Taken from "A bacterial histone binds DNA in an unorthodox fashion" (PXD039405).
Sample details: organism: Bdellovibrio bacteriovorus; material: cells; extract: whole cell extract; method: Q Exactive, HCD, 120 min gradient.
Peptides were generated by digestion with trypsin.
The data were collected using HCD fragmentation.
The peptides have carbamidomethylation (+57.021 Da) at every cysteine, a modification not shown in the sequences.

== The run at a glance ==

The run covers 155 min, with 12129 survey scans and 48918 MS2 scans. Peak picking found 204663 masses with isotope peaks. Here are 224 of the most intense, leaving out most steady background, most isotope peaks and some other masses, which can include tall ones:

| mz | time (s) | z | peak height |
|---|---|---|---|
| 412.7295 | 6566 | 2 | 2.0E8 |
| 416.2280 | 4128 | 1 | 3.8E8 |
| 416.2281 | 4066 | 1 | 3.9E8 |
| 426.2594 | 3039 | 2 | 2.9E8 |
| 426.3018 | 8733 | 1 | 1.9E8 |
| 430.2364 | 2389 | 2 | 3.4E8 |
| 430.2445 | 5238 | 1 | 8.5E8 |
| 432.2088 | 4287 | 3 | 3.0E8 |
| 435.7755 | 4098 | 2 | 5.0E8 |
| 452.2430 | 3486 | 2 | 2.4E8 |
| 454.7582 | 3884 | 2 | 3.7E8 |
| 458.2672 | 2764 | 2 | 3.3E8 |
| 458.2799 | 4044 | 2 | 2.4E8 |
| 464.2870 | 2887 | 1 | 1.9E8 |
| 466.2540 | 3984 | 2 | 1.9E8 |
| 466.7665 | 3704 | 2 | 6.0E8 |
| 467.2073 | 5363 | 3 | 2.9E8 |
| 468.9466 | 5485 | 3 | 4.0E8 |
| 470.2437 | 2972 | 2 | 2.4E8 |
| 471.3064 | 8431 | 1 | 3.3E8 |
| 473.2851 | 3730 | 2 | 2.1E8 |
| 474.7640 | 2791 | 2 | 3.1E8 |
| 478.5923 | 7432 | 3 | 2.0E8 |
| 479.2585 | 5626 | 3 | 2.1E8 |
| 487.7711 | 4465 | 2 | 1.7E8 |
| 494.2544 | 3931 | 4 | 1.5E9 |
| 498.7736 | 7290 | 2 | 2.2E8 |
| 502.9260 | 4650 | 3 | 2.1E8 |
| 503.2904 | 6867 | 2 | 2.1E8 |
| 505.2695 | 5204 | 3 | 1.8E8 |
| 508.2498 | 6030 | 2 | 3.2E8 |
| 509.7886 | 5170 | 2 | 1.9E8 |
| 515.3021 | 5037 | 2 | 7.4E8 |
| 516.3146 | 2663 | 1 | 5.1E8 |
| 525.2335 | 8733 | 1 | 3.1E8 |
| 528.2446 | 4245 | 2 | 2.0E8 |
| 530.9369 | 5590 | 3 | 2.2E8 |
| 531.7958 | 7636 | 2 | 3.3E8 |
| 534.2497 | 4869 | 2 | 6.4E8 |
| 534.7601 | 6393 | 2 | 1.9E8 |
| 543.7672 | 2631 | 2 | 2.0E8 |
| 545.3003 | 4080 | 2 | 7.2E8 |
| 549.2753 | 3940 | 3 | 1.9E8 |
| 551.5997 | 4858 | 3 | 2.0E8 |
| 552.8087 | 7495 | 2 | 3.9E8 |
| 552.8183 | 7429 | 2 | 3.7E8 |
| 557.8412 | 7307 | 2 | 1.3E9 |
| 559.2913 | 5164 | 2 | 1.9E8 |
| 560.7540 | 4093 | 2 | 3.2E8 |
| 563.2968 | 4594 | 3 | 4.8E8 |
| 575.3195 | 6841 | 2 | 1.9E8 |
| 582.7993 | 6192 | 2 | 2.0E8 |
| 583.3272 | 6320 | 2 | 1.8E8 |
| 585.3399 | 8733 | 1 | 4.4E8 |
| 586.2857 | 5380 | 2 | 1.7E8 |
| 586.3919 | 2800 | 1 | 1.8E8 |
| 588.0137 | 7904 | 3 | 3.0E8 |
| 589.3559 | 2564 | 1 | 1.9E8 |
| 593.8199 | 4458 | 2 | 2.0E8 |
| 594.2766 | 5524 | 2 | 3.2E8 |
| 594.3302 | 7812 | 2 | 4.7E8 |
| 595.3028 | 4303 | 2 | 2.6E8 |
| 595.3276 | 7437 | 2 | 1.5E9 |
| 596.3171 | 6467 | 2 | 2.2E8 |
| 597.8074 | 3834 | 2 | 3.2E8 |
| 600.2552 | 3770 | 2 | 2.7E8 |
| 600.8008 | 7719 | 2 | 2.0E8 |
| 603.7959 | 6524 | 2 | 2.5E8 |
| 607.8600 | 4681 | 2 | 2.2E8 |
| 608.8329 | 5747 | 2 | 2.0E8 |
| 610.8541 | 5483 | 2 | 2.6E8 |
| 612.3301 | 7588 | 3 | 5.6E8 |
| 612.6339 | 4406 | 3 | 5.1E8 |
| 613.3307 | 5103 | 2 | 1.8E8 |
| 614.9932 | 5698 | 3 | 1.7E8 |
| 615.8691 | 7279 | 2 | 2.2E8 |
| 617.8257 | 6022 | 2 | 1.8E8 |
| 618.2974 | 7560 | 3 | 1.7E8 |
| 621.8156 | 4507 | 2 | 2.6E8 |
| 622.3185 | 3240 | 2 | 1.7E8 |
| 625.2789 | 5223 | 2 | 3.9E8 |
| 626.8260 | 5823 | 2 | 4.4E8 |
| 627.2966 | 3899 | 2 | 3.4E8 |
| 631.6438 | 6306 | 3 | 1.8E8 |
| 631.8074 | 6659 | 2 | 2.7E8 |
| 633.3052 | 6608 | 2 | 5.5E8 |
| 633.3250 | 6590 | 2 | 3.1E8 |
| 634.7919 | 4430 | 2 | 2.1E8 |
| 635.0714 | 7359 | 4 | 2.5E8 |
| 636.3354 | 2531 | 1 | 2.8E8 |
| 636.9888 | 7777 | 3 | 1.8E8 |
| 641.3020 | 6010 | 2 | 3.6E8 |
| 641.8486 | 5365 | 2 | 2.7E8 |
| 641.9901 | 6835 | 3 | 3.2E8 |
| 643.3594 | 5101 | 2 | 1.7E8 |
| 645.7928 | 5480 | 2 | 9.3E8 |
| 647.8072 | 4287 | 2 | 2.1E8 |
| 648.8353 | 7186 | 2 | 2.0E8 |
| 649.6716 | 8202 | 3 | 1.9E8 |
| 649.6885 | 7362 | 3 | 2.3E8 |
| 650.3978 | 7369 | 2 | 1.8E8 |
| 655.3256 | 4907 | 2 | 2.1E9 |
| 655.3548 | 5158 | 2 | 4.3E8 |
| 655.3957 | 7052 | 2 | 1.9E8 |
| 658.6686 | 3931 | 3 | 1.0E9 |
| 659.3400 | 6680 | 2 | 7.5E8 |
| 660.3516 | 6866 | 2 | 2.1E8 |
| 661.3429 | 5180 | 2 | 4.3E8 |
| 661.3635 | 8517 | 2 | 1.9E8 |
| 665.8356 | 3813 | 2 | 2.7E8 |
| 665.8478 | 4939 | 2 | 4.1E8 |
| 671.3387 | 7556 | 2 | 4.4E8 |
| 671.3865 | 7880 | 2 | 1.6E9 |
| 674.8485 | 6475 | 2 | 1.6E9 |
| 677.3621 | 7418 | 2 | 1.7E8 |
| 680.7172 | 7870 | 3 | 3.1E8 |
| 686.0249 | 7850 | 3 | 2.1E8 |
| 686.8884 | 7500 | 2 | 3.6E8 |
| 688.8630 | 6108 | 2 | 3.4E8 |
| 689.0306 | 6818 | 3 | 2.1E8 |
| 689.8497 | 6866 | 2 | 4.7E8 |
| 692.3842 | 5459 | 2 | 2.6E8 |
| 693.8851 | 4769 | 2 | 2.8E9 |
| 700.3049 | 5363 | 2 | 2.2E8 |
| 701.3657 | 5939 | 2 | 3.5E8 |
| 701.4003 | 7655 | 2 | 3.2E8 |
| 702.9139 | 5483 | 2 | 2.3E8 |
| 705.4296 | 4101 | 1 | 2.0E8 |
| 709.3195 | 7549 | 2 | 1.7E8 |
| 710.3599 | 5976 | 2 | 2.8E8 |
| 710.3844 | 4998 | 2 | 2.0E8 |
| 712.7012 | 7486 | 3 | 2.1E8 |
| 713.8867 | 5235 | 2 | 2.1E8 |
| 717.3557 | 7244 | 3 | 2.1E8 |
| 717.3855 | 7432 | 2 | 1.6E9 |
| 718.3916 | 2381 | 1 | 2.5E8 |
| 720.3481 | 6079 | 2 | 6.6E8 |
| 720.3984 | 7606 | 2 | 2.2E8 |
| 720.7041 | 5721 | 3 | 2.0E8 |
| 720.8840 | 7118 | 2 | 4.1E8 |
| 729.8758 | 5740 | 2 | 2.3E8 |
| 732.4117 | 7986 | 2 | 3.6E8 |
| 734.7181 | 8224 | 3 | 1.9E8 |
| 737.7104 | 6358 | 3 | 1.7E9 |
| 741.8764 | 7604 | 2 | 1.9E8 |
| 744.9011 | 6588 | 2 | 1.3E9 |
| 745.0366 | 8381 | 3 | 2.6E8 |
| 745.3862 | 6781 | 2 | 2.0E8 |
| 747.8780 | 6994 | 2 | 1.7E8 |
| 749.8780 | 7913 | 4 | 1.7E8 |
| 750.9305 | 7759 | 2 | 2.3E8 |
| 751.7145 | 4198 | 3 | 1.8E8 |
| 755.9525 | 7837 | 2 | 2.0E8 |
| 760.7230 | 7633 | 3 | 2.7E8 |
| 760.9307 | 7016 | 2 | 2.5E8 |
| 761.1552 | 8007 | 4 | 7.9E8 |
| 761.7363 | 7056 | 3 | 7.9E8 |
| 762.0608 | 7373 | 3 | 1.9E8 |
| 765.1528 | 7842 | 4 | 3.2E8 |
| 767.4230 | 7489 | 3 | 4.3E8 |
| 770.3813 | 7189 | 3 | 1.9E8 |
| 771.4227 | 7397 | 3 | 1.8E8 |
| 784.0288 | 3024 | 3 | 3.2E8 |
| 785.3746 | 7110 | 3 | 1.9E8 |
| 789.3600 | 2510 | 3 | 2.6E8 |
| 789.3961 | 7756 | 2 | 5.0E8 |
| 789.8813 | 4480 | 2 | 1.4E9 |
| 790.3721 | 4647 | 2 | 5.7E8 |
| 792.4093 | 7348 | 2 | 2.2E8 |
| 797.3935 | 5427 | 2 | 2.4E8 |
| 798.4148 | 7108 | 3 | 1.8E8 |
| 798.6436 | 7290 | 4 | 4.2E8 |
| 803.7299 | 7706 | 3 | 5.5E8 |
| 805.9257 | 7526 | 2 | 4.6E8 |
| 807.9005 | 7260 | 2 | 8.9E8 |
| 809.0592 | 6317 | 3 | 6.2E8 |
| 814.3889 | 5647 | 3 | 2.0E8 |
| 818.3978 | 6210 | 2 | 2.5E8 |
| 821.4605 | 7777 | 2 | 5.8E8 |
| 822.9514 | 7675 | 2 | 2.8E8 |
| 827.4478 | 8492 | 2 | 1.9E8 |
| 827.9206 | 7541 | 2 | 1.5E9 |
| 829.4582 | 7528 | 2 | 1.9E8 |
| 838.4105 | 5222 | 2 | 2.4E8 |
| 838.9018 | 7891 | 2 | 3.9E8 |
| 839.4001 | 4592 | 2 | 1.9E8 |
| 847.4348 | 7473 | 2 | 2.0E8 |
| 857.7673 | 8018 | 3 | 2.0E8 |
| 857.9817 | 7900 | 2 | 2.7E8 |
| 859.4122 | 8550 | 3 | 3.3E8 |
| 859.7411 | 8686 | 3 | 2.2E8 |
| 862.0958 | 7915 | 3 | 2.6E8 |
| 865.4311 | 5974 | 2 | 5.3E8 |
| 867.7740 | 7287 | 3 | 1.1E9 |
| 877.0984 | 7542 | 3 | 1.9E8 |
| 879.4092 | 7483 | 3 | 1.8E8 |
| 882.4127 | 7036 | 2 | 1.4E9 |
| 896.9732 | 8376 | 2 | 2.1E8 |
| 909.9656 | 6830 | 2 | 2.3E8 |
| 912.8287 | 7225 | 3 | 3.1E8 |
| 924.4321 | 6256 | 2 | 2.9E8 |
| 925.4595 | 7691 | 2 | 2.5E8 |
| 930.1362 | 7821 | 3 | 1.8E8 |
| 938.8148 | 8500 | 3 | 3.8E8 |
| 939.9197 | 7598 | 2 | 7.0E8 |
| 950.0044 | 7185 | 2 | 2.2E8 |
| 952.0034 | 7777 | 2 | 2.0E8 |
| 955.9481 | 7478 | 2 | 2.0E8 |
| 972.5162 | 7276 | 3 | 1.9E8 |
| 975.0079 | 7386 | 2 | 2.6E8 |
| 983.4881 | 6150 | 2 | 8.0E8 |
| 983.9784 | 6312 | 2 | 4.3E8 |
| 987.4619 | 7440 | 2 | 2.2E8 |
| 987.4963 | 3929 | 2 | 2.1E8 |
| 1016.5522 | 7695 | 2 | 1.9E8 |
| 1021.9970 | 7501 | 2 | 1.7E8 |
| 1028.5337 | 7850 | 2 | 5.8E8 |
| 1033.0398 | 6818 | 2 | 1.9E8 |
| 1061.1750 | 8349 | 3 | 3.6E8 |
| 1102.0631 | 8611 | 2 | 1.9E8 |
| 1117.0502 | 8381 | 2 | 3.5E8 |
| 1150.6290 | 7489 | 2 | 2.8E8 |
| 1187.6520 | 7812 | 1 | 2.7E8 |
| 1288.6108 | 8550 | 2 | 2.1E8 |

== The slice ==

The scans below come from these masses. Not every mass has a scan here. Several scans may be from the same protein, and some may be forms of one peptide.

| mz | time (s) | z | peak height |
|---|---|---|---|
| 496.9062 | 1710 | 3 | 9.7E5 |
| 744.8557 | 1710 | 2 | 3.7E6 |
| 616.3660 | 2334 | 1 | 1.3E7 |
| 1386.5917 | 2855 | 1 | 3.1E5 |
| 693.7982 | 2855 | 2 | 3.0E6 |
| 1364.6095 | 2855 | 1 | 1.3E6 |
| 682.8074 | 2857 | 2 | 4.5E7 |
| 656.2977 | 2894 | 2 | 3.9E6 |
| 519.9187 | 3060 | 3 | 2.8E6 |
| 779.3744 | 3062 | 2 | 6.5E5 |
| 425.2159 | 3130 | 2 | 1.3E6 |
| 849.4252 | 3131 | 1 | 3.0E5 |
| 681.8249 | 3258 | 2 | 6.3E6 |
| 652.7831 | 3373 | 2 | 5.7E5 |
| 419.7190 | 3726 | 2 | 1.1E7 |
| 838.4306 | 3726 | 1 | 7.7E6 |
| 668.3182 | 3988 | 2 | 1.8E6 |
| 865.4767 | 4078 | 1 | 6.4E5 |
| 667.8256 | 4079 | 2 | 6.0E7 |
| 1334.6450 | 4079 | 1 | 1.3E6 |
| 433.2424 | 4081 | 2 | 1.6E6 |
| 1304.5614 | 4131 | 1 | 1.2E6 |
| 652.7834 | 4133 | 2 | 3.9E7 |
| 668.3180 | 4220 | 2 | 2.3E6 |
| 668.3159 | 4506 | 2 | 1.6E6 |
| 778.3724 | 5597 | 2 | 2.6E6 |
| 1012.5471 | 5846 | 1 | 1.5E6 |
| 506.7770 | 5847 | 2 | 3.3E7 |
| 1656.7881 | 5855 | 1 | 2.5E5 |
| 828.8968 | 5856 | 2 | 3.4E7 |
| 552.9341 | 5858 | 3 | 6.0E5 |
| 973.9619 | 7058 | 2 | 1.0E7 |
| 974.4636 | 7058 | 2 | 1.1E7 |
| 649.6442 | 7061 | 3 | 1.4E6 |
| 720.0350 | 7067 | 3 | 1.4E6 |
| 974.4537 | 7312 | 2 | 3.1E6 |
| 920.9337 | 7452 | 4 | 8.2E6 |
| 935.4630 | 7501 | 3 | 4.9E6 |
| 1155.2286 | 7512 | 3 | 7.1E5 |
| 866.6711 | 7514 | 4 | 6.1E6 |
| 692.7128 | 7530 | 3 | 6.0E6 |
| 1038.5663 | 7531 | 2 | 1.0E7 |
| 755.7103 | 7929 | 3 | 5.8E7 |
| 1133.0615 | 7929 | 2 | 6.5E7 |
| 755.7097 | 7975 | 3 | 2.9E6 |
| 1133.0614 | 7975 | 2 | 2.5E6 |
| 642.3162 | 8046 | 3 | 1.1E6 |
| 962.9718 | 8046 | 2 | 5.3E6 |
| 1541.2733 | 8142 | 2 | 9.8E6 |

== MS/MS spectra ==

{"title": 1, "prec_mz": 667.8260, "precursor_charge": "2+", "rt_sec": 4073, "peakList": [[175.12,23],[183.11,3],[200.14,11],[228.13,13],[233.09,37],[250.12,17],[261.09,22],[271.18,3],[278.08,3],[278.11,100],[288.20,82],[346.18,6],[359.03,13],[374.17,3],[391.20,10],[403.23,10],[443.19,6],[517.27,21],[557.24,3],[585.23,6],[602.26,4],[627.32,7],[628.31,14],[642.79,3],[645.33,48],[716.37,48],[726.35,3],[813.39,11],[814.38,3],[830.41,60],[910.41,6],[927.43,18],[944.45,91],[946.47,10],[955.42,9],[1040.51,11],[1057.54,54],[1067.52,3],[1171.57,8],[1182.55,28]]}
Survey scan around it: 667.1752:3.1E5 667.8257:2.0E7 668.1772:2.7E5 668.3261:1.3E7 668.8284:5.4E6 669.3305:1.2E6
Ions assigned:
mz,ion
175.12,y1 +R
288.20,y2 +L
403.23,y3 +D
517.27,y4 +N
645.33,y5 +Q
716.37,y6 +A
830.41,y7 +N
944.45,y8 +N
1057.54,y9 +L
1171.57,y10 +N
278.11,b2 +YN
391.20,b3 +L
271.18,y2-NH3
627.32,y5-H2O
628.31,y5-NH3
813.39,y7-NH3
927.43,y8-NH3
1040.51,y9-NH3
261.09,b2-NH3
374.17,b3-NH3
602.26,b5-NH3
250.12,a2
200.14,int. NL-CO
228.13,int. NL
Candidate sequences:
1. YNLNNAQNDLR [confident, 99%]
Source protein: Uncharacterized protein (Bd2726, Q6MJP4)

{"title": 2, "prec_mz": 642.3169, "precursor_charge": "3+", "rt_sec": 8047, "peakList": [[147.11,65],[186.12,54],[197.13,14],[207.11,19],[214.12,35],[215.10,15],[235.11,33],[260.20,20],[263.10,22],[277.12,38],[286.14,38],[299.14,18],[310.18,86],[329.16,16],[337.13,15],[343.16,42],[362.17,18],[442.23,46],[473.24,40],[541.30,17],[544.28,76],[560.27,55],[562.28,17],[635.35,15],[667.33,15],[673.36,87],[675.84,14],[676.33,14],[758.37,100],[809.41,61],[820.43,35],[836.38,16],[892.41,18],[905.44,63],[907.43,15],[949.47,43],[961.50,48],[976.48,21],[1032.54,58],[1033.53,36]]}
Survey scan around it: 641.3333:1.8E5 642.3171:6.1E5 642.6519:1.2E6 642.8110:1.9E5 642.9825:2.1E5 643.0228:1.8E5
Ions assigned:
mz,ion
147.11,y1 +K
310.18,y2 +Y
473.24,y3 +Y
544.28,y4 +A
758.37,y6 +DV
905.44,y7 +F
976.48,y8 +A
673.36,b6
820.43,b7 +F
949.47,b8 +E
197.13,int. PV
207.11,int. SF-CO
215.10,int. DV
235.11,int. SF
263.10,int. FD
277.12,int. FE
286.14,int. DVA
362.17,int. FDV
560.27,int. PVSFE
Candidate sequences:
1. IPVSFEFEAFDVAYYK [confident, 99%]
Source protein: Uncharacterized protein (Bd2726, Q6MJP4)

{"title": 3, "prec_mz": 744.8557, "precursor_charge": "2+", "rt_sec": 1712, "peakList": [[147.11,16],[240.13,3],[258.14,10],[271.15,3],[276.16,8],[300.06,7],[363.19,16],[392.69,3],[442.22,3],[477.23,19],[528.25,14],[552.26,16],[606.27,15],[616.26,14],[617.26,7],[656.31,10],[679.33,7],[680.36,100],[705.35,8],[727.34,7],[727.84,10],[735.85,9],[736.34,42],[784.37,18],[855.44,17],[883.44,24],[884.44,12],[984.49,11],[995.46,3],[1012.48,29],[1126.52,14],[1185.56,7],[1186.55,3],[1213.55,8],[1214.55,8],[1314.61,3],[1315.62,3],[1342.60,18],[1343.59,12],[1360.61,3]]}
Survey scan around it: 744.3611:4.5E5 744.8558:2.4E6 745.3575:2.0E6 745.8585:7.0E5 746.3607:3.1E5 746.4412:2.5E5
Ions assigned:
mz,ion
147.11,y1 +K
276.16,y2 +E
363.19,y3 +S
477.23,y4 +N
606.27,y5 +E
705.35,y6 +V
271.15,b2 +NR
528.25,b4 +QE
656.31,b5 +Q
784.37,b6 +Q
392.69,b6 2+
883.44,b7 +V
442.22,b7 2+
1012.48,b8 +E
1126.52,b9 +N
1213.55,b10 +S
1342.60,b11 +E
258.14,y2-H2O
995.46,b8-NH3
855.44,a7
984.49,a8
1185.56,a10
1314.61,a11
735.85,p-H2O 2+
736.34,p-NH3 2+
1214.55,b10 isotope
1315.62,a11 isotope
Candidate sequences:
1. NRQEQQVENSEK [confident, 99%]
Source protein: Uncharacterized protein (Bd2726, Q6MJP4)

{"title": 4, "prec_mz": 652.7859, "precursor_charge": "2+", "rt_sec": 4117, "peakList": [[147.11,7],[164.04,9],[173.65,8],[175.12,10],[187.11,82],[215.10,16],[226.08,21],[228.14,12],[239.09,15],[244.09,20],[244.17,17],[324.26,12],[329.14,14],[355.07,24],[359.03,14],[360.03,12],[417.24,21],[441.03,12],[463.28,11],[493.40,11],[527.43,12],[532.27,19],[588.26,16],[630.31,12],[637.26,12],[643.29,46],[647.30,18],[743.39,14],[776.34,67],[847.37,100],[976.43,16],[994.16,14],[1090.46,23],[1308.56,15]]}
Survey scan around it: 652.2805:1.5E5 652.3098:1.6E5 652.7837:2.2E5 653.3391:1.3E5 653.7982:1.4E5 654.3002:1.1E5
Ions assigned:
mz,ion
175.12,y1 +R
417.24,y3 +LE
532.27,y4 +D
647.30,y5 +D
776.34,y6 +E
847.37,y7 +A
976.43,y8 +E
1090.46,y9 +N
215.10,b2 +DV
329.14,b3 +N
187.11,a2
226.08,int. NE-H2O
244.09,int. NE
Candidate sequences:
1. DVNEAEDDLER [confident, 99%]
Source protein: Uncharacterized protein (Bd2726, Q6MJP4)

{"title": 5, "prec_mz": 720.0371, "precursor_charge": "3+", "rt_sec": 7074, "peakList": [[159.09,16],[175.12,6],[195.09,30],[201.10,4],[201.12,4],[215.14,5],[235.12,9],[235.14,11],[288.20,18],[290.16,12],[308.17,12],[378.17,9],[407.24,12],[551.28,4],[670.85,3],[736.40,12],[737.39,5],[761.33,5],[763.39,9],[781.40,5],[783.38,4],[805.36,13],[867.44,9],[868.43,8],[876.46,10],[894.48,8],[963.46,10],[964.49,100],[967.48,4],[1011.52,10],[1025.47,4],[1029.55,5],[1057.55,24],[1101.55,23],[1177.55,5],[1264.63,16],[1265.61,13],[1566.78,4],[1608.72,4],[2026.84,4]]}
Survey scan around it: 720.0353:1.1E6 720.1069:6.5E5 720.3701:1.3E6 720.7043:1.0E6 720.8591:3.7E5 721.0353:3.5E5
Ions assigned:
mz,ion
175.12,y1 +R
288.20,y2 +L
736.40,y6
867.44,y7 +M
964.49,y8 +P
1101.55,y9 +H
551.28,y9 2+
1264.63,y10 +Y
783.38,y13 2+ +STI
195.09,b2 +HG
308.17,b3 +I
407.24,b4 +V
781.40,b7 +WST
894.48,b8 +I
1057.55,b9 +Y
290.16,b3-H2O
763.39,b7-H2O
876.46,b8-H2O
1029.55,a9
215.14,int. TI
235.12,int. HP
378.17,int. TFE
159.09,immonium W
Candidate sequences:
1. HGIVWSTIYHPMATFELR [confident, 99%]
Source protein: Uncharacterized protein (Bd2726, Q6MJP4)

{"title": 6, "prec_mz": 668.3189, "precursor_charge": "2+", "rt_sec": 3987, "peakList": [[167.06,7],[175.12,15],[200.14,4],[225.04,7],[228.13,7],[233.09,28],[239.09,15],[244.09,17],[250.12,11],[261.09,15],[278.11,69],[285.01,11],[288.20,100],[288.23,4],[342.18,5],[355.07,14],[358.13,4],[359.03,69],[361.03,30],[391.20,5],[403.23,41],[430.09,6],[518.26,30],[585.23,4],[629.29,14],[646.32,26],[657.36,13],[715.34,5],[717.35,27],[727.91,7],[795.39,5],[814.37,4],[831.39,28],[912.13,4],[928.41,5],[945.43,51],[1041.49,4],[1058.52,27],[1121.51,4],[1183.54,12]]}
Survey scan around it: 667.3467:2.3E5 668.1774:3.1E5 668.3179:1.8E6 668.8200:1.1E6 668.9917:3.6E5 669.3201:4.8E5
Against scan 1, this peptide measures about 0.99 Da heavier. Recurring here: that scan's b2, b3, y1, y2 and y3. Shifted by that mass: scan 1's y4 to 518.26, y5 to 646.32, y6 to 717.35, y7 to 831.39, y8 to 945.43.
Ions assigned:
mz,ion
175.12,y1 +R
288.20,y2 +L
403.23,y3 +D
518.26,y4 +N[Deamidated]
646.32,y5 +Q
717.35,y6 +A
831.39,y7 +N
945.43,y8 +N
1058.52,y9 +L
278.11,b2 +YN
391.20,b3 +L
629.29,y5-NH3
814.37,y7-NH3
928.41,y8-NH3
1041.49,y9-NH3
261.09,b2-NH3
250.12,a2
200.14,int. NL-CO
228.13,int. NL
244.09,int. QN[Deamidated]
342.18,int. NLN
Candidate sequences:
1. YNLNNAQN[Deamidated]DLR [confident, 98%]
Source protein: Uncharacterized protein (Bd2726, Q6MJP4)

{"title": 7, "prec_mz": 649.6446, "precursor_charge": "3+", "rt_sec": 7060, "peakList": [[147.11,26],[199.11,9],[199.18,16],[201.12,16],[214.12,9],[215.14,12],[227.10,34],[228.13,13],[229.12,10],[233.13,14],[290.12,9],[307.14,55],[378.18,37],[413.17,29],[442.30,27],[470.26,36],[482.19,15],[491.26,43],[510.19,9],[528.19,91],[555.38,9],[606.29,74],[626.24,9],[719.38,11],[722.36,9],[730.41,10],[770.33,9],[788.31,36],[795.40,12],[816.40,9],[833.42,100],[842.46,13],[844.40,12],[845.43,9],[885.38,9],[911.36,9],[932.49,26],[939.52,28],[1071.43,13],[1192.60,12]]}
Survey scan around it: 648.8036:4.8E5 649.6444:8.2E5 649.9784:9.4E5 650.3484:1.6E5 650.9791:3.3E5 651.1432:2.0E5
Ions assigned:
mz,ion
147.11,y1 +K
307.14,y2 +C
378.18,y3 +A
491.26,y4 +L
606.29,y5 +D
719.38,y6 +L
833.42,y7 +N
932.49,y8 +V
1192.60,y10 +PY
228.13,b3 +GGL
290.12,y2-NH3
816.40,y7-NH3
199.11,int. PE-CO
201.12,int. LD-CO
214.12,int. VN
227.10,int. PE
229.12,int. LD
413.17,int. PEGE
528.19,int. PEGED
Candidate sequences:
1. GGLPEGEDPYVNLDLACK [confident, 99%]
Source protein: Uncharacterized protein (Bd2726, Q6MJP4)

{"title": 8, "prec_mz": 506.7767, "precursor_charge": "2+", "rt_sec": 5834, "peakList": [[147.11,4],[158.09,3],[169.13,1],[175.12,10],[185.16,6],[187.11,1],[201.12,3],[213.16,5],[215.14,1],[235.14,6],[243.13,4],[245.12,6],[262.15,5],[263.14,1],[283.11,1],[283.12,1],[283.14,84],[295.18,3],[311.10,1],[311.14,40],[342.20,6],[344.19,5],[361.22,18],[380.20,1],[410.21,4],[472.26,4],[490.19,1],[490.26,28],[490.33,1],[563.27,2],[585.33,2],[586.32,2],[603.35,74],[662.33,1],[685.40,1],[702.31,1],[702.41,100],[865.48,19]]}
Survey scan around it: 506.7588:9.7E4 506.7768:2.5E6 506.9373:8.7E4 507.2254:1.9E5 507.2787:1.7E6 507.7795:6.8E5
Ions assigned:
mz,ion
175.12,y1 +R
262.15,y2 +S
361.22,y3 +V
490.26,y4 +E
603.35,y5 +L
702.41,y6 +V
865.48,y7 +Y
311.14,b2 +FY
410.21,b3 +V
158.09,y1-NH3
245.12,y2-NH3
344.19,y3-NH3
472.26,y4-H2O
585.33,y5-H2O
586.32,y5-NH3
283.14,a2
185.16,int. VL-CO
187.11,int. VS
213.16,int. VL
215.14,int. LE-CO
235.14,int. YV-CO
243.13,int. LE
263.14,int. YV
342.20,int. VLE
Candidate sequences:
1. FYVLEVSR [confident, 99%]
Source protein: Uncharacterized protein (Bd2726, Q6MJP4)

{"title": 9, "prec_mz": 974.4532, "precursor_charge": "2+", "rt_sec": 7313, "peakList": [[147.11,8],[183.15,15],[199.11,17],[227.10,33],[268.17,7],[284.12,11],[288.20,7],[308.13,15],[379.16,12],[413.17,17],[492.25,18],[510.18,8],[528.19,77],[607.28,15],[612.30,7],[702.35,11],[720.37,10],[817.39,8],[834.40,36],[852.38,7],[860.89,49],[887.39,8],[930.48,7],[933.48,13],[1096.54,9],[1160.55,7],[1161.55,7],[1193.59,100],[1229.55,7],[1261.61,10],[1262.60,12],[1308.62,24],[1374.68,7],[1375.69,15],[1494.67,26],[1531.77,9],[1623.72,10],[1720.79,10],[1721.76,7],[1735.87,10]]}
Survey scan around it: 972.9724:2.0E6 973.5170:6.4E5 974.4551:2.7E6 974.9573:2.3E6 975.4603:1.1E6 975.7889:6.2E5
Ions assigned: no ion series assigned
Candidate sequences: none found

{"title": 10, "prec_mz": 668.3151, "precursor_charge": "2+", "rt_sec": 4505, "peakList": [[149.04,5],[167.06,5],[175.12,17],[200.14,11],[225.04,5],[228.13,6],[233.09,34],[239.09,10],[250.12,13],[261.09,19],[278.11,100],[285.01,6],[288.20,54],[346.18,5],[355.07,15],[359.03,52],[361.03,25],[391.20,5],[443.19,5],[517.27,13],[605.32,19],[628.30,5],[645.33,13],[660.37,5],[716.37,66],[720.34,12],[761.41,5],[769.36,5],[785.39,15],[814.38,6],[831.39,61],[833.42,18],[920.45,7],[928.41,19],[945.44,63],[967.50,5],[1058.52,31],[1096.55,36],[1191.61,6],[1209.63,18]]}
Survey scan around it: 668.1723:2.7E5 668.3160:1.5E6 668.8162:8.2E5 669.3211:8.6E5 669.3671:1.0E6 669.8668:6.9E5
The same precursor as scan 6, but 9 min later. A modification may sit on another residue here, which would move the fragments between the two sites. The peaks in common include scan 6's b2, b3, y1, y2, y7, y8 and y9.
Ions assigned:
mz,ion
175.12,y1 +R
288.20,y2 +L
517.27,y4 +ND
645.33,y5 +Q
716.37,y6 +A
831.39,y7 +N[Deamidated]
945.44,y8 +N
1058.52,y9 +L
278.11,b2 +YN
391.20,b3 +L
814.38,y7-NH3
928.41,y8-NH3
261.09,b2-NH3
250.12,a2
200.14,int. NL-CO
228.13,int. NL
Candidate sequences:
1. YNLNN[Deamidated]AQNDLR [confident, 99%]
Source protein: Uncharacterized protein (Bd2726, Q6MJP4)

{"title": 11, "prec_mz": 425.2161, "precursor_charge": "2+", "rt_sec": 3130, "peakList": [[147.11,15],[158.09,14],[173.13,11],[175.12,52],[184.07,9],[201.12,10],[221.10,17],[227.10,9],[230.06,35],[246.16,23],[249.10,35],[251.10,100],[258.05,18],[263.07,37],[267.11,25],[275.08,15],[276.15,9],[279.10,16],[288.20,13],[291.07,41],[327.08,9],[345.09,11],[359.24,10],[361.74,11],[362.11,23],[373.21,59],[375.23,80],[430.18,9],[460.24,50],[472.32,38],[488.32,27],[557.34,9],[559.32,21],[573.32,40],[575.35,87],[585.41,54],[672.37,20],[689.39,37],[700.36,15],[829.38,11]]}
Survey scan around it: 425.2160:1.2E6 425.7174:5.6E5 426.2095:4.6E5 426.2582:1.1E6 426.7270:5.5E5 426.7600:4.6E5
Ions assigned:
mz,ion
175.12,y1 +R
288.20,y2 +L
375.23,y3 +S
488.32,y4 +L
575.35,y5 +S
689.39,y6 +N
275.08,b2 +CN
158.09,y1-NH3
557.34,y5-H2O
672.37,y6-NH3
258.05,b2-NH3
345.09,b3-NH3
Candidate sequences:
1. CNSLSLR [confident, 99%]
Source protein: Uncharacterized protein (Bd2726, Q6MJP4)

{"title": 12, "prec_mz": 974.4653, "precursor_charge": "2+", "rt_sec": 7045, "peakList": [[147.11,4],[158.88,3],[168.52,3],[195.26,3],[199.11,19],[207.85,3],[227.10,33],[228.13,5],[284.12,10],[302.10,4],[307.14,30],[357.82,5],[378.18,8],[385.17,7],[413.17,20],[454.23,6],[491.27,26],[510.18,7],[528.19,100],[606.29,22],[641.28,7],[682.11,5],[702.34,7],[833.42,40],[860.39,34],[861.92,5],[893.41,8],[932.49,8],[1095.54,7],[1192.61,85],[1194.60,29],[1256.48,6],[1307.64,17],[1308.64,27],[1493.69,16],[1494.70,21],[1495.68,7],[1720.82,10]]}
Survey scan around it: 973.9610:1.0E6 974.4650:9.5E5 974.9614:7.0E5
Ions assigned:
mz,ion
147.11,y1 +K
307.14,y2 +C
378.18,y3 +A
491.27,y4 +L
606.29,y5 +D
833.42,y7 +NL
932.49,y8 +V
1095.54,y9 +Y
1192.61,y10 +P
1307.64,y11 +D
1493.69,y13 +GE
860.39,y15 2+ +PE
228.13,b3 +GGL
454.23,b5 +PE
702.34,y6-NH3
199.11,int. PE-CO
227.10,int. PE
284.12,int. PEG
413.17,int. PEGE
528.19,int. PEGED
1308.64,y11 isotope
1494.70,y13 isotope
Candidate sequences:
1. GGLPEGEDPYVNLDLACK as its M+1 isotope [confident, 99%]
Source protein: Uncharacterized protein (Bd2726, Q6MJP4)

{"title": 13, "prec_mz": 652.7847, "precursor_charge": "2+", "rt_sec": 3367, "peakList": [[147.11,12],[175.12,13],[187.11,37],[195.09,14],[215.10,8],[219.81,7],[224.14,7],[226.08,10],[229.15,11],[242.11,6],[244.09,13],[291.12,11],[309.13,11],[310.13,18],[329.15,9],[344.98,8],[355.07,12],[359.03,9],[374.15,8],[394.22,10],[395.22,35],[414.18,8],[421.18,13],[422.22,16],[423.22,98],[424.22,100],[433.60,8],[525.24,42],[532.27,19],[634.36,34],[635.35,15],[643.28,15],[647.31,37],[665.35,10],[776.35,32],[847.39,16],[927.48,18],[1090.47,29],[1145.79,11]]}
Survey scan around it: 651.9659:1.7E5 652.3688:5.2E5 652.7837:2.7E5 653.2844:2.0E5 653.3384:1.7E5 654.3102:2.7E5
The same precursor as scan 4, but 12 min earlier. Recurring here: scan 4's b2, b3, y1, y4, y5, y6, y7 and y9.
Ions assigned:
mz,ion
175.12,y1 +R
532.27,y4 +DLE
647.31,y5 +D
776.35,y6 +E
847.39,y7 +A
1090.47,y9 +NE
215.10,b2 +DV
329.15,b3 +N
187.11,a2
Candidate sequences:
1. DVNEAEDDLER [confident, 99%]
Source protein: Uncharacterized protein (Bd2726, Q6MJP4)

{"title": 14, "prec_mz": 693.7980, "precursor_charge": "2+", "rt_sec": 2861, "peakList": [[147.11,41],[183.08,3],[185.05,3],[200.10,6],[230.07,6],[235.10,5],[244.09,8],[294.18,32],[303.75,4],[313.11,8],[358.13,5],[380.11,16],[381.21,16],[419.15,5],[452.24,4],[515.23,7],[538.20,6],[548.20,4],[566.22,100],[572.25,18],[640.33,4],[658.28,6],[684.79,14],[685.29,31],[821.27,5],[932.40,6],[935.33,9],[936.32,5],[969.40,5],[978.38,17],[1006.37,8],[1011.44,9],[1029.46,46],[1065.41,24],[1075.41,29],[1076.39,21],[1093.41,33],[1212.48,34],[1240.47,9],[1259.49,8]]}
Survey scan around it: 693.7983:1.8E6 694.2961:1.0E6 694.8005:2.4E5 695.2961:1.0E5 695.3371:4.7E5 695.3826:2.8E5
Ions assigned:
mz,ion
147.11,y1 +K
294.18,y2 +F
381.21,y3 +S
452.24,y4 +A
932.40,y8
1029.46,y9 +P
515.23,y9 2+
572.25,y10 2+ +N
658.28,y12 2+ +GD
244.09,b3 +AGD
358.13,b4 +N
935.33,b9
1006.37,b10 +A
1093.41,b11 +S
1240.47,b12 +F
1011.44,y9-H2O
1075.41,b11-H2O
1076.39,b11-NH3
978.38,a10
1065.41,a11
1212.48,a12
684.79,p-H2O 2+
685.29,p-NH3 2+
230.07,int. DN
235.10,int. SF
Candidate sequences:
1. AGDNPENTNASFK, carrying a sodium ion in place of a proton (+21.982 Da) at an undetermined site [fairly confident, 90%]
Source protein: Uncharacterized protein (Bd2726, Q6MJP4)

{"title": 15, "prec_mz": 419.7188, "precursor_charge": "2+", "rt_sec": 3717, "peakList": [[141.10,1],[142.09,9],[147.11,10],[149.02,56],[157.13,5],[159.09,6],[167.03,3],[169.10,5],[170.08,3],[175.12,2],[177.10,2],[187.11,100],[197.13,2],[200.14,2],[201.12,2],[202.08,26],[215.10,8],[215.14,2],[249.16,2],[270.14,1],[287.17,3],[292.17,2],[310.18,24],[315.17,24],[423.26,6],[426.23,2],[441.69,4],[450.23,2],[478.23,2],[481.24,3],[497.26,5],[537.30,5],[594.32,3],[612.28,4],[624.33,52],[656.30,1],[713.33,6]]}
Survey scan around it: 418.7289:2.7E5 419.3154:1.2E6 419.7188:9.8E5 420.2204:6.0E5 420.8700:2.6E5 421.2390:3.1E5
Ions assigned:
mz,ion
147.11,y1 +K
310.18,y2 +Y
423.26,y3 +L
537.30,y4 +N
624.33,y5 +S
215.10,b2 +DV
292.17,y2-H2O
187.11,a2
202.08,int. SN
315.17,int. SNL
478.23,int. SNLY
Candidate sequences:
1. DVSNLYK [confident, 99%]
Source protein: Uncharacterized protein (Bd2726, Q6MJP4)

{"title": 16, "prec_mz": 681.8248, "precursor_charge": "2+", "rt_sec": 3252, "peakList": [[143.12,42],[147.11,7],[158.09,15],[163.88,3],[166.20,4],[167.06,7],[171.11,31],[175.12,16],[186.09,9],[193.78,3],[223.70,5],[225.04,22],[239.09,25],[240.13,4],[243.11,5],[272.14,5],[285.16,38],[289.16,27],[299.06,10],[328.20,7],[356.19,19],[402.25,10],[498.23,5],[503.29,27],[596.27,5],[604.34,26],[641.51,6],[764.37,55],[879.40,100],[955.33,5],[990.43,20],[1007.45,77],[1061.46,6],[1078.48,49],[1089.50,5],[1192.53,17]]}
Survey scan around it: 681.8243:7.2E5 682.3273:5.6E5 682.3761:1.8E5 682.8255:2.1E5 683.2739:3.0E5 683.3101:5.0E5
Ions assigned:
mz,ion
175.12,y1 +R
289.16,y2 +N
402.25,y3 +I
503.29,y4 +T
604.34,y5 +T
764.37,y6 +C
879.40,y7 +D
1007.45,y8 +Q
1078.48,y9 +A
1192.53,y10 +N
171.11,b2 +GL
285.16,b3 +N
356.19,b4 +A
158.09,y1-NH3
272.14,y2-NH3
990.43,y8-NH3
1061.46,y9-NH3
143.12,a2
328.20,a4
186.09,int. NA
Candidate sequences:
1. GLNAQDCTTINR [confident, 99%]
Source protein: Uncharacterized protein (Bd2726, Q6MJP4)

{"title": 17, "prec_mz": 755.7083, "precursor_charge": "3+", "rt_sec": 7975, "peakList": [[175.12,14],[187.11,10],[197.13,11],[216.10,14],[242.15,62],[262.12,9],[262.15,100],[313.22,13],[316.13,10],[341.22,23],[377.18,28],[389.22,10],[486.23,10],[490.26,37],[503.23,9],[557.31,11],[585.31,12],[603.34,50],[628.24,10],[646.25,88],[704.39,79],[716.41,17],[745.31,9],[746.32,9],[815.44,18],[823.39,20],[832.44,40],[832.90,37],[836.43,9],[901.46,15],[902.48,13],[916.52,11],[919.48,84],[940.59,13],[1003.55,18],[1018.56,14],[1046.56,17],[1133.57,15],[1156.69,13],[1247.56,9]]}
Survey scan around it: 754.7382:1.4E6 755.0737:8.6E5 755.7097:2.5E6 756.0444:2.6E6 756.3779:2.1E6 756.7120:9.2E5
Ions assigned:
mz,ion
175.12,y1 +R
262.15,y2 +S
377.18,y3 +D
490.26,y4 +L
603.34,y5 +L
704.39,y6 +T
832.44,y7 +Q
919.48,y8 +S
1018.56,y9 +V
1133.57,y10 +D
242.15,b3 +GAL
341.22,b4 +V
1247.56,b13
901.46,y8-H2O
823.39,y16-H2O 2+
585.31,b6-NH3
313.22,a4
187.11,int. VS
216.10,int. SQ
262.12,int. FN
Candidate sequences:
1. GALVFNPDGGGFDVSQTLLDSR [confident, 99%]
Source protein: Uncharacterized protein (Bd2726, Q6MJP4)

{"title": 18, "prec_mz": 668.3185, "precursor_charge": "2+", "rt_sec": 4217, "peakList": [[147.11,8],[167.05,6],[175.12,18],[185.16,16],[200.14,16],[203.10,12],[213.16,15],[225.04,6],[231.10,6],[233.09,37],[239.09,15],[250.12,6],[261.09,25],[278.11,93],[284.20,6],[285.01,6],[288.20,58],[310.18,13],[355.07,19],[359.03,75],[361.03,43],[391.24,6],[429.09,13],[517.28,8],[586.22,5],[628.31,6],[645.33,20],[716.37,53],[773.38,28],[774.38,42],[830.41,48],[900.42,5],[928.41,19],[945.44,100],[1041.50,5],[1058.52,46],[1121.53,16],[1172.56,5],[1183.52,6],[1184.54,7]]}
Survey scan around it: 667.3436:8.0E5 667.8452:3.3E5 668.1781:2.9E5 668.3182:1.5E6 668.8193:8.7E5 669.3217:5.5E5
The same precursor as scan 6, but 4 min later. A modification may sit on another residue here, which would move the fragments between the two sites. Recurring here: scan 6's b2, y1, y2, y8 and y9.
Ions assigned:
mz,ion
175.12,y1 +R
288.20,y2 +L
517.28,y4 +ND
645.33,y5 +Q
716.37,y6 +A
830.41,y7 +N
945.44,y8 +N[Deamidated]
1058.52,y9 +L
1172.56,y10 +N
278.11,b2 +YN
928.41,y8-NH3
1041.50,y9-NH3
261.09,b2-NH3
250.12,a2
Candidate sequences:
1. YNLN[Deamidated]NAQNDLR [fairly confident, 95%]
Source protein: Uncharacterized protein (Bd2726, Q6MJP4)

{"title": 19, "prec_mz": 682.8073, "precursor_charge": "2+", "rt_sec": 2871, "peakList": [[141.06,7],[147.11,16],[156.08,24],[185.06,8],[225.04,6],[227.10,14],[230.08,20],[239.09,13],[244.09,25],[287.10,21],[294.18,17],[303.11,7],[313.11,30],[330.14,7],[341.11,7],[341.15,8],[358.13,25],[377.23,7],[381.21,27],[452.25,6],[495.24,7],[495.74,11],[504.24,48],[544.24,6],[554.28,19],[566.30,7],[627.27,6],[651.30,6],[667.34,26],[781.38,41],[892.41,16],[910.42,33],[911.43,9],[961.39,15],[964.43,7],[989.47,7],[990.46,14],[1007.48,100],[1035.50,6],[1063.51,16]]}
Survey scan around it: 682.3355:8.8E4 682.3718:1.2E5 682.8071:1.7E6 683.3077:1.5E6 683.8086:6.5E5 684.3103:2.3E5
Relative to scan 14, the neutral mass is about 21.98 Da lighter. Recurring here: scan 14's b3, b4, y1, y2, y3 and y4. Moved by the same mass, divided by the ion's charge: that scan's y8 to 910.42, y9 to 1007.48, y9 2+ to 504.24.
Ions assigned:
mz,ion
147.11,y1 +K
294.18,y2 +F
381.21,y3 +S
452.25,y4 +A
566.30,y5 +N
667.34,y6 +T
781.38,y7 +N
910.42,y8 +E
1007.48,y9 +P
504.24,y9 2+
244.09,b3 +AGD
358.13,b4 +N
892.41,y8-H2O
989.47,y9-H2O
990.46,y9-NH3
495.24,y9-H2O 2+
341.11,b4-NH3
330.14,a4
227.10,int. PE
230.08,int. DN
287.10,int. GDN
341.15,int. NPE
627.27,int. PENTNA
Candidate sequences:
1. AGDNPENTNASFK [confident, 99%]
Source protein: Uncharacterized protein (Bd2726, Q6MJP4)

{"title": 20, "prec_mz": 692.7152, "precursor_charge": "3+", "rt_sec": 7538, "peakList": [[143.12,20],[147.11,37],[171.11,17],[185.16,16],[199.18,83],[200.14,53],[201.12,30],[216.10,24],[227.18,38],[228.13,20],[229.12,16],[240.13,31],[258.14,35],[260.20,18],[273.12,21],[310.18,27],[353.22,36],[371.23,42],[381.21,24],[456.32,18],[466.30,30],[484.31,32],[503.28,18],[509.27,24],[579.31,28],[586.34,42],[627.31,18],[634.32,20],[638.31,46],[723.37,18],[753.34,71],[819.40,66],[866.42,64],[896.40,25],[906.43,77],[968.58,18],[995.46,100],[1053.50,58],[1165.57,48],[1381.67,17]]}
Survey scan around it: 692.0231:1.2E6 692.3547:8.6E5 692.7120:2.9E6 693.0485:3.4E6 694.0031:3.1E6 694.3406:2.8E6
Ions assigned:
mz,ion
147.11,y1 +K
310.18,y2 +Y
381.21,y3 +A
509.27,y4 +Q
638.31,y5 +E
753.34,y6 +D
866.42,y7 +I
995.46,y8 +E
1165.57,y10 +GI
227.18,b2 +II
371.23,b4 +GS
484.31,b5 +I
968.58,b10
353.22,b4-H2O
466.30,b5-H2O
199.18,a2
456.32,a5
143.12,int. IG-CO
171.11,int. IG
201.12,int. SI
216.10,int. SQ
229.12,int. ID
240.13,int. IGS-H2O
258.14,int. IGS
273.12,int. SQG
Candidate sequences:
1. IIGSIIVSQGIEIDEQAYK [confident, 99%]
Source protein: Uncharacterized protein (Bd2726, Q6MJP4)

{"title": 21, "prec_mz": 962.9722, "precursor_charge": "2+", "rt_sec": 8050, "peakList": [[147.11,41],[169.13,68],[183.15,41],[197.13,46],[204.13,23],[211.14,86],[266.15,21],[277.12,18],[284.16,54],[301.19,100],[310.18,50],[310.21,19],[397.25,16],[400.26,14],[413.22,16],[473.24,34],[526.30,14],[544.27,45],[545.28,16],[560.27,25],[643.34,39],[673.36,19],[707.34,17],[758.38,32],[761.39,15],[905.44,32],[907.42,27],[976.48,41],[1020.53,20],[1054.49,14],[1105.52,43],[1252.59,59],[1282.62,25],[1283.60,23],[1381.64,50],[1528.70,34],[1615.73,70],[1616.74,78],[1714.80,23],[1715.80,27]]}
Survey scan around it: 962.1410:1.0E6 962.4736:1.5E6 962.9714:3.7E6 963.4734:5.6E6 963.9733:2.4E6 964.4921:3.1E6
Same neutral mass as scan 2, in a different charge state and at about the same time. Shared peaks include scan 2's b6, y1, y2, y3, y4, y6, y7 and y8.
Ions assigned:
mz,ion
147.11,y1 +K
310.18,y2 +Y
473.24,y3 +Y
544.27,y4 +A
643.34,y5 +V
758.38,y6 +D
905.44,y7 +F
976.48,y8 +A
1105.52,y9 +E
1252.59,y10 +F
1381.64,y11 +E
1528.70,y12 +F
1615.73,y13 +S
1714.80,y14 +V
211.14,b2 +IP
310.21,b3 +V
397.25,b4 +S
673.36,b6 +FE
1282.62,b11
526.30,b5-H2O
183.15,a2
169.13,int. PV-CO
197.13,int. PV
266.15,int. PVS-H2O
277.12,int. FE
284.16,int. PVS
560.27,int. PVSFE
707.34,int. PVSFEF
1616.74,y13 isotope
1715.80,y14 isotope
Candidate sequences:
1. IPVSFEFEAFDVAYYK [confident, 99%]
Source protein: Uncharacterized protein (Bd2726, Q6MJP4)

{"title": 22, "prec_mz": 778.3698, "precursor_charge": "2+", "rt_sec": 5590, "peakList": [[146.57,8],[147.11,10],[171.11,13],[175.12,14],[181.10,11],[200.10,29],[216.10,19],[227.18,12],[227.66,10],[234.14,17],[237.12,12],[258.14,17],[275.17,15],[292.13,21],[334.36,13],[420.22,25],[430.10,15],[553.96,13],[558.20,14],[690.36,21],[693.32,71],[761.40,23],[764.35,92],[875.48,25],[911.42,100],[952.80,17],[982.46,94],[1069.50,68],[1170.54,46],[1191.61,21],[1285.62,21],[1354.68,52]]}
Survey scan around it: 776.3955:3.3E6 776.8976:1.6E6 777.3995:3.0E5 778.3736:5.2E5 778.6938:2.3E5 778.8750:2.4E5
Ions assigned:
mz,ion
147.11,y1 +K
234.14,y2 +S
420.22,y3 +W
693.32,y6 +GTD
764.35,y7 +A
911.42,y8 +F
982.46,y9 +A
1069.50,y10 +S
1170.54,y11 +T
171.11,b2 +LG
216.10,int. TN
Candidate sequences:
1. LGTNTSAFAGTDWSK [confident, 99%]
Source protein: Uncharacterized protein (Bd2726, Q6MJP4)

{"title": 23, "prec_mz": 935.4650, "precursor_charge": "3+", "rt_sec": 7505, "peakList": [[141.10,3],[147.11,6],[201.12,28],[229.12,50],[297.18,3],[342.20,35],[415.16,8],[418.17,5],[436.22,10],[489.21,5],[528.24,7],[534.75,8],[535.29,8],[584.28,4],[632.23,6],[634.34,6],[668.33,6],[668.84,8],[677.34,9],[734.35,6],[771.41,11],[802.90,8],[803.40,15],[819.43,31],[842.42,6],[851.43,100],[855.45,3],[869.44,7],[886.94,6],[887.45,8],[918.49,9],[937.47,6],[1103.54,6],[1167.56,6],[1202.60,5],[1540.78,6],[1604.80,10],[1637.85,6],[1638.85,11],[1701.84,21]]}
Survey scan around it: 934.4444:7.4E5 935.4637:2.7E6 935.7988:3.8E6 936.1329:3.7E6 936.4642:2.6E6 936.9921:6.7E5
Ions assigned:
mz,ion
147.11,y1 +K
436.22,y4 +SMA
535.29,y5 +V
771.41,y7 +HV
918.49,y8 +F
1604.80,y16
802.90,y16 2+
1701.84,y17 +P
851.43,y17 2+
886.94,y18 2+ +A
229.12,b2 +DL
342.20,b3 +I
869.44,b9
1103.54,b11 +YA
1637.85,y17-CH4SO
819.43,y17-CH4SO 2+
842.42,y17-H2O 2+
201.12,a2
803.40,y16 2+ isotope
887.45,y18 2+ isotope
1638.85,y17-CH4SO isotope
Candidate sequences:
1. DLILDGGNAYAPPGGM[Oxidation]GTAVFHVVSMAK [fairly confident, 90%]
Source protein: Uncharacterized protein (Bd2726, Q6MJP4)

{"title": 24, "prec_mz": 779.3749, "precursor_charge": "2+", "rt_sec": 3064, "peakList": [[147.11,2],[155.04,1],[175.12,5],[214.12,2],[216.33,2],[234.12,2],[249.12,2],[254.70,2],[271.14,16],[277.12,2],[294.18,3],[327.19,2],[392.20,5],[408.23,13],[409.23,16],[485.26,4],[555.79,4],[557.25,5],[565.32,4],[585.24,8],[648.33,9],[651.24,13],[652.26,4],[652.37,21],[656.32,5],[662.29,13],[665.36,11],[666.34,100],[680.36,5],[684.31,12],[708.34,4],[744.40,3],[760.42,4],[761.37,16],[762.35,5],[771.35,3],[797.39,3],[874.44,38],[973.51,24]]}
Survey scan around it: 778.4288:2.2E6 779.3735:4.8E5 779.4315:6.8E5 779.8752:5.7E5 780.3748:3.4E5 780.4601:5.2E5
Ions assigned:
mz,ion
175.12,y1 +R
662.29,y6
874.44,y8 +LV
973.51,y9 +V
555.79,y10 2+ +H
277.12,b2 +FE
585.24,b5 +NGH
684.31,b6 +V
797.39,b7 +L
249.12,a2
557.25,a5
656.32,a6
Candidate sequences:
1. FENGHVLVNSNGDR [confident, 99%]
Source protein: Uncharacterized protein (Bd2726, Q6MJP4)

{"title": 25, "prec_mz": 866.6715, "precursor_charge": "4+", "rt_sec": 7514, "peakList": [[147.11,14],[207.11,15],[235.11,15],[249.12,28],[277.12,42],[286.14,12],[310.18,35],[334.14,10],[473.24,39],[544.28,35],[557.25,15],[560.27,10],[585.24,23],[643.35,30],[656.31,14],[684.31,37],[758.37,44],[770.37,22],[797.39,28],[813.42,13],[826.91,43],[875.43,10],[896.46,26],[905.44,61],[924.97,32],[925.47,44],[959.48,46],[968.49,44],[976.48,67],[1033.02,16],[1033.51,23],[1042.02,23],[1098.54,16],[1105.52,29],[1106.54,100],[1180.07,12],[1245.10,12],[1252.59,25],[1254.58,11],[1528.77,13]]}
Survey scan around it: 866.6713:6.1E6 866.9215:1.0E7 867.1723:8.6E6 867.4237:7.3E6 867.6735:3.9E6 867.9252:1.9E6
Relative to scan 21, this peptide measures about 1538.73 Da heavier. The peaks in common include scan 21's y3, y4, y5, y6, y7, y8, y9 and y10.
Ions assigned:
mz,ion
147.11,y1 +K
310.18,y2 +Y
473.24,y3 +Y
544.28,y4 +A
643.35,y5 +V
758.37,y6 +D
905.44,y7 +F
976.48,y8 +A
1105.52,y9 +E
1252.59,y10 +F
1098.54,y18 2+
277.12,b2 +FE
585.24,b5 +NGH
684.31,b6 +V
797.39,b7 +L
896.46,b8 +V
770.37,b14 2+
826.91,b15 2+ +I
875.43,b16 2+ +P
924.97,b17 2+ +V
968.49,b18 2+ +S
1042.02,b19 2+ +F
1106.54,b20 2+ +E
1180.07,b21 2+ +F
959.48,b18-H2O 2+
1033.02,b19-H2O 2+
1033.51,b19-NH3 2+
249.12,a2
557.25,a5
656.31,a6
207.11,int. SF-CO
235.11,int. SF
286.14,int. DVA
334.14,int. AFD
560.27,int. PVSFE
925.47,b17 2+ isotope
Candidate sequences:
1. FENGHVLVNSNGDRIPVSFEFEAFDVAYYK [confident, 99%]
Source protein: Uncharacterized protein (Bd2726, Q6MJP4)

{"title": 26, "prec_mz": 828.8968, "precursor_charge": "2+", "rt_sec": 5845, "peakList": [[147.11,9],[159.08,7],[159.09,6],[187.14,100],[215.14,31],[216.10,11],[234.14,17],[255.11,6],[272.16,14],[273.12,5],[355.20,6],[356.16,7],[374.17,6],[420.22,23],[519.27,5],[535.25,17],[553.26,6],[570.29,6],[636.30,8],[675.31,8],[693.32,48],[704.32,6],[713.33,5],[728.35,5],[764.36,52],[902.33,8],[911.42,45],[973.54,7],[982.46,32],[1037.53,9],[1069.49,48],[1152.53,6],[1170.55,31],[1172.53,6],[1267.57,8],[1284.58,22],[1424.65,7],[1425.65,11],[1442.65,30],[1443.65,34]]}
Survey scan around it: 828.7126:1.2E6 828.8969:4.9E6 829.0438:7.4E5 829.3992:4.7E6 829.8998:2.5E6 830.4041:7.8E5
Against scan 22, the neutral mass is about 101.05 Da heavier. Recurring here: that scan's y2, y3, y6, y7, y8, y9, y10 and y11. Moved by the same mass: scan 22's b2 to 272.16 (b3 here).
Ions assigned:
mz,ion
147.11,y1 +K
234.14,y2 +S
420.22,y3 +W
535.25,y4 +D
636.30,y5 +T
693.32,y6 +G
764.36,y7 +A
911.42,y8 +F
982.46,y9 +A
1069.49,y10 +S
1170.55,y11 +T
1284.58,y12 +N
1442.65,y14 +GT
215.14,b2 +TL
272.16,b3 +G
675.31,y6-H2O
1152.53,y11-H2O
1424.65,y14-H2O
355.20,b4-H2O
728.35,b8-H2O
187.14,a2
159.08,int. GT
216.10,int. TN
255.11,int. GTN-H2O
273.12,int. GTN
374.17,int. GTNT
159.09,immonium W
1425.65,y14-H2O isotope
1443.65,y14 isotope
Candidate sequences:
1. TLGTNTSAFAGTDWSK [confident, 99%]
Source protein: Uncharacterized protein (Bd2726, Q6MJP4)

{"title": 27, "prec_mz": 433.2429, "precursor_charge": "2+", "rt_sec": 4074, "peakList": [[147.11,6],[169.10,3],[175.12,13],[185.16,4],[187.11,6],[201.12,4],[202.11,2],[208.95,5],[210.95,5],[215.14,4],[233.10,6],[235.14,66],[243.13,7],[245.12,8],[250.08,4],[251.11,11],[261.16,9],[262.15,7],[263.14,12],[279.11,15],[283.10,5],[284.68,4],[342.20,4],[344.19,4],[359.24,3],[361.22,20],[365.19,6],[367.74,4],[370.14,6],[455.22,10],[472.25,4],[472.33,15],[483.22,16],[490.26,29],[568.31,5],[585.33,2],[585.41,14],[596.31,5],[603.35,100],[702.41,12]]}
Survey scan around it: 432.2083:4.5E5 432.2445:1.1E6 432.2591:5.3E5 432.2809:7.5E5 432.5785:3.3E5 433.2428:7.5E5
Compared with scan 8, this peptide measures about 147.07 Da lighter. Shared peaks include that scan's y1, y2, y3, y4, y5 and y6. Shifted by that mass: scan 8's b3 to 263.14 (b2 here).
Ions assigned:
mz,ion
175.12,y1 +R
262.15,y2 +S
361.22,y3 +V
490.26,y4 +E
603.35,y5 +L
702.41,y6 +V
263.14,b2 +YV
344.19,y3-NH3
472.25,y4-H2O
585.33,y5-H2O
235.14,a2
169.10,int. VS-H2O
187.11,int. VS
215.14,int. LE-CO
243.13,int. LE
342.20,int. VLE
Candidate sequences:
1. YVLEVSR [confident, 99%]
Source protein: Uncharacterized protein (Bd2726, Q6MJP4)

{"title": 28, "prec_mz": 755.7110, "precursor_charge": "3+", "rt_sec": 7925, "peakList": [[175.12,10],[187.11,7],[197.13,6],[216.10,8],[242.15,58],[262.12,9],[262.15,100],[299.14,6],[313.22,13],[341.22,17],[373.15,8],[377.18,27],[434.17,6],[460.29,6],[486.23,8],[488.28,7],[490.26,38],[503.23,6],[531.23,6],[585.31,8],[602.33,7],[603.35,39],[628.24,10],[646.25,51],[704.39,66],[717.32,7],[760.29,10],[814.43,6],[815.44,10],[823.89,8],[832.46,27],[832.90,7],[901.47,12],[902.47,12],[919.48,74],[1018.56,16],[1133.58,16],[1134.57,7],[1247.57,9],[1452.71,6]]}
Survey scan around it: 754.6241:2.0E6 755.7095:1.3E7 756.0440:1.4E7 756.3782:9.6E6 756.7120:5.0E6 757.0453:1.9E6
Same precursor as scan 17. Shared peaks include that scan's y2, y3, y4, y5, y6, y8, y9 and y10.
Ions assigned:
mz,ion
175.12,y1 +R
262.15,y2 +S
377.18,y3 +D
490.26,y4 +L
603.35,y5 +L
704.39,y6 +T
919.48,y8 +SQ
1018.56,y9 +V
1133.58,y10 +D
242.15,b3 +GAL
341.22,b4 +V
488.28,b5 +F
602.33,b6 +N
1247.57,b13
814.43,y7-H2O
901.47,y8-H2O
823.89,y16-NH3 2+
585.31,b6-NH3
313.22,a4
460.29,a5
187.11,int. VS
216.10,int. SQ
262.12,int. FN
902.47,y8-H2O isotope
Candidate sequences:
1. GALVFNPDGGGFDVSQTLLDSR [confident, 99%]
Source protein: Uncharacterized protein (Bd2726, Q6MJP4)

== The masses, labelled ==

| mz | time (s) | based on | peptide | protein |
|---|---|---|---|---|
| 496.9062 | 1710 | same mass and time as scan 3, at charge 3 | NRQEQQVENSEK | Uncharacterized protein (Q6MJP4) |
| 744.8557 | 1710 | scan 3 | NRQEQQVENSEK | Uncharacterized protein (Q6MJP4) |
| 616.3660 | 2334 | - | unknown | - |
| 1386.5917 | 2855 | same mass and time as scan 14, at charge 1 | AGDNPENTNASFK + a sodium ion in place of a proton (+21.982 Da) (site open) | Uncharacterized protein (Q6MJP4) |
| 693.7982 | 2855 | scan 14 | AGDNPENTNASFK + a sodium ion in place of a proton (+21.982 Da) (site open) | Uncharacterized protein (Q6MJP4) |
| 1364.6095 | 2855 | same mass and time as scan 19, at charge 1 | AGDNPENTNASFK | Uncharacterized protein (Q6MJP4) |
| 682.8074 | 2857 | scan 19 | AGDNPENTNASFK | Uncharacterized protein (Q6MJP4) |
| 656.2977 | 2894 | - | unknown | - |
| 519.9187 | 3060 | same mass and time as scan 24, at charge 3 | FENGHVLVNSNGDR | Uncharacterized protein (Q6MJP4) |
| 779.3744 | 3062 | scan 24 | FENGHVLVNSNGDR | Uncharacterized protein (Q6MJP4) |
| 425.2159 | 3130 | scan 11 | CNSLSLR | Uncharacterized protein (Q6MJP4) |
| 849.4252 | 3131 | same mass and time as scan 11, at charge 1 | CNSLSLR | Uncharacterized protein (Q6MJP4) |
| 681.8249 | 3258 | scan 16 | GLNAQDCTTINR | Uncharacterized protein (Q6MJP4) |
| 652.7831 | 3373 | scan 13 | DVNEAEDDLER | Uncharacterized protein (Q6MJP4) |
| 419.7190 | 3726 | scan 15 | DVSNLYK | Uncharacterized protein (Q6MJP4) |
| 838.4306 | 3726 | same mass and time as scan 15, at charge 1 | DVSNLYK | Uncharacterized protein (Q6MJP4) |
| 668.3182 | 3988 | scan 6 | YNLNNAQN[Deamidated]DLR | Uncharacterized protein (Q6MJP4) |
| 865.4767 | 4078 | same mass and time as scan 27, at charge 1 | YVLEVSR | Uncharacterized protein (Q6MJP4) |
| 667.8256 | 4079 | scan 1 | YNLNNAQNDLR | Uncharacterized protein (Q6MJP4) |
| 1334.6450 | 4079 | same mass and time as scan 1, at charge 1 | YNLNNAQNDLR | Uncharacterized protein (Q6MJP4) |
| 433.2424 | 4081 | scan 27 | YVLEVSR | Uncharacterized protein (Q6MJP4) |
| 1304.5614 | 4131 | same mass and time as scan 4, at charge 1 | DVNEAEDDLER | Uncharacterized protein (Q6MJP4) |
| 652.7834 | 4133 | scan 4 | DVNEAEDDLER | Uncharacterized protein (Q6MJP4) |
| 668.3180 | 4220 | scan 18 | YNLN[Deamidated]NAQNDLR | Uncharacterized protein (Q6MJP4) |
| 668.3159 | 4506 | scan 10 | YNLNN[Deamidated]AQNDLR | Uncharacterized protein (Q6MJP4) |
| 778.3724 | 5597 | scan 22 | LGTNTSAFAGTDWSK | Uncharacterized protein (Q6MJP4) |
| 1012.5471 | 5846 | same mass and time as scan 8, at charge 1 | FYVLEVSR | Uncharacterized protein (Q6MJP4) |
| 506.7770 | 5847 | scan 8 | FYVLEVSR | Uncharacterized protein (Q6MJP4) |
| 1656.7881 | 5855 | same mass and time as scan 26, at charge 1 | TLGTNTSAFAGTDWSK | Uncharacterized protein (Q6MJP4) |
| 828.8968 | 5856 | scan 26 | TLGTNTSAFAGTDWSK | Uncharacterized protein (Q6MJP4) |
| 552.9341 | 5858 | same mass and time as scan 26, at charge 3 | TLGTNTSAFAGTDWSK | Uncharacterized protein (Q6MJP4) |
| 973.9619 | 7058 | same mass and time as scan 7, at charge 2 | GGLPEGEDPYVNLDLACK | Uncharacterized protein (Q6MJP4) |
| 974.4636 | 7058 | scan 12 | GGLPEGEDPYVNLDLACK as its M+1 isotope | Uncharacterized protein (Q6MJP4) |
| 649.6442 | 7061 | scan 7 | GGLPEGEDPYVNLDLACK | Uncharacterized protein (Q6MJP4) |
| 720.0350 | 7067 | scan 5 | HGIVWSTIYHPMATFELR | Uncharacterized protein (Q6MJP4) |
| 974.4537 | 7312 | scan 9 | unknown | - |
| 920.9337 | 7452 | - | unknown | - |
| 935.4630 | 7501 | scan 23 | DLILDGGNAYAPPGGM[Oxidation]GTAVFHVVSMAK | Uncharacterized protein (Q6MJP4) |
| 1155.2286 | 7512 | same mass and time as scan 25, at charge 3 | FENGHVLVNSNGDRIPVSFEFEAFDVAYYK | Uncharacterized protein (Q6MJP4) |
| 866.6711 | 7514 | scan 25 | FENGHVLVNSNGDRIPVSFEFEAFDVAYYK | Uncharacterized protein (Q6MJP4) |
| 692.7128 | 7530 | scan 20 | IIGSIIVSQGIEIDEQAYK | Uncharacterized protein (Q6MJP4) |
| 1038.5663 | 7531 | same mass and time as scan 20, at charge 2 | IIGSIIVSQGIEIDEQAYK | Uncharacterized protein (Q6MJP4) |
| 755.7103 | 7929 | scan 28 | GALVFNPDGGGFDVSQTLLDSR | Uncharacterized protein (Q6MJP4) |
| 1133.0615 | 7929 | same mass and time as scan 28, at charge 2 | GALVFNPDGGGFDVSQTLLDSR | Uncharacterized protein (Q6MJP4) |
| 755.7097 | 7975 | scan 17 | GALVFNPDGGGFDVSQTLLDSR | Uncharacterized protein (Q6MJP4) |
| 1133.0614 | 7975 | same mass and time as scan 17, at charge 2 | GALVFNPDGGGFDVSQTLLDSR | Uncharacterized protein (Q6MJP4) |
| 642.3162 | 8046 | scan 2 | IPVSFEFEAFDVAYYK | Uncharacterized protein (Q6MJP4) |
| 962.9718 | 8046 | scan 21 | IPVSFEFEAFDVAYYK | Uncharacterized protein (Q6MJP4) |
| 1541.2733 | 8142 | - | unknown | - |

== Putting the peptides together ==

- Scans 1, 2, 3, 4, 5, 6, 7, 8, 10, 11, 12, 13, 14, 15, 16, 17, 18, 19, 20, 21, 22, 23, 24, 25, 26, 27 and 28: 19 peptides of Uncharacterized protein (Bd2726, Q6MJP4). These scans cover residues 516-526, 543-553, 560-571, 603-615, 621-650, 663-684, 689-722, 743-770, 801-837, 844-855, 867-880 and 913-920 of its 924 residues.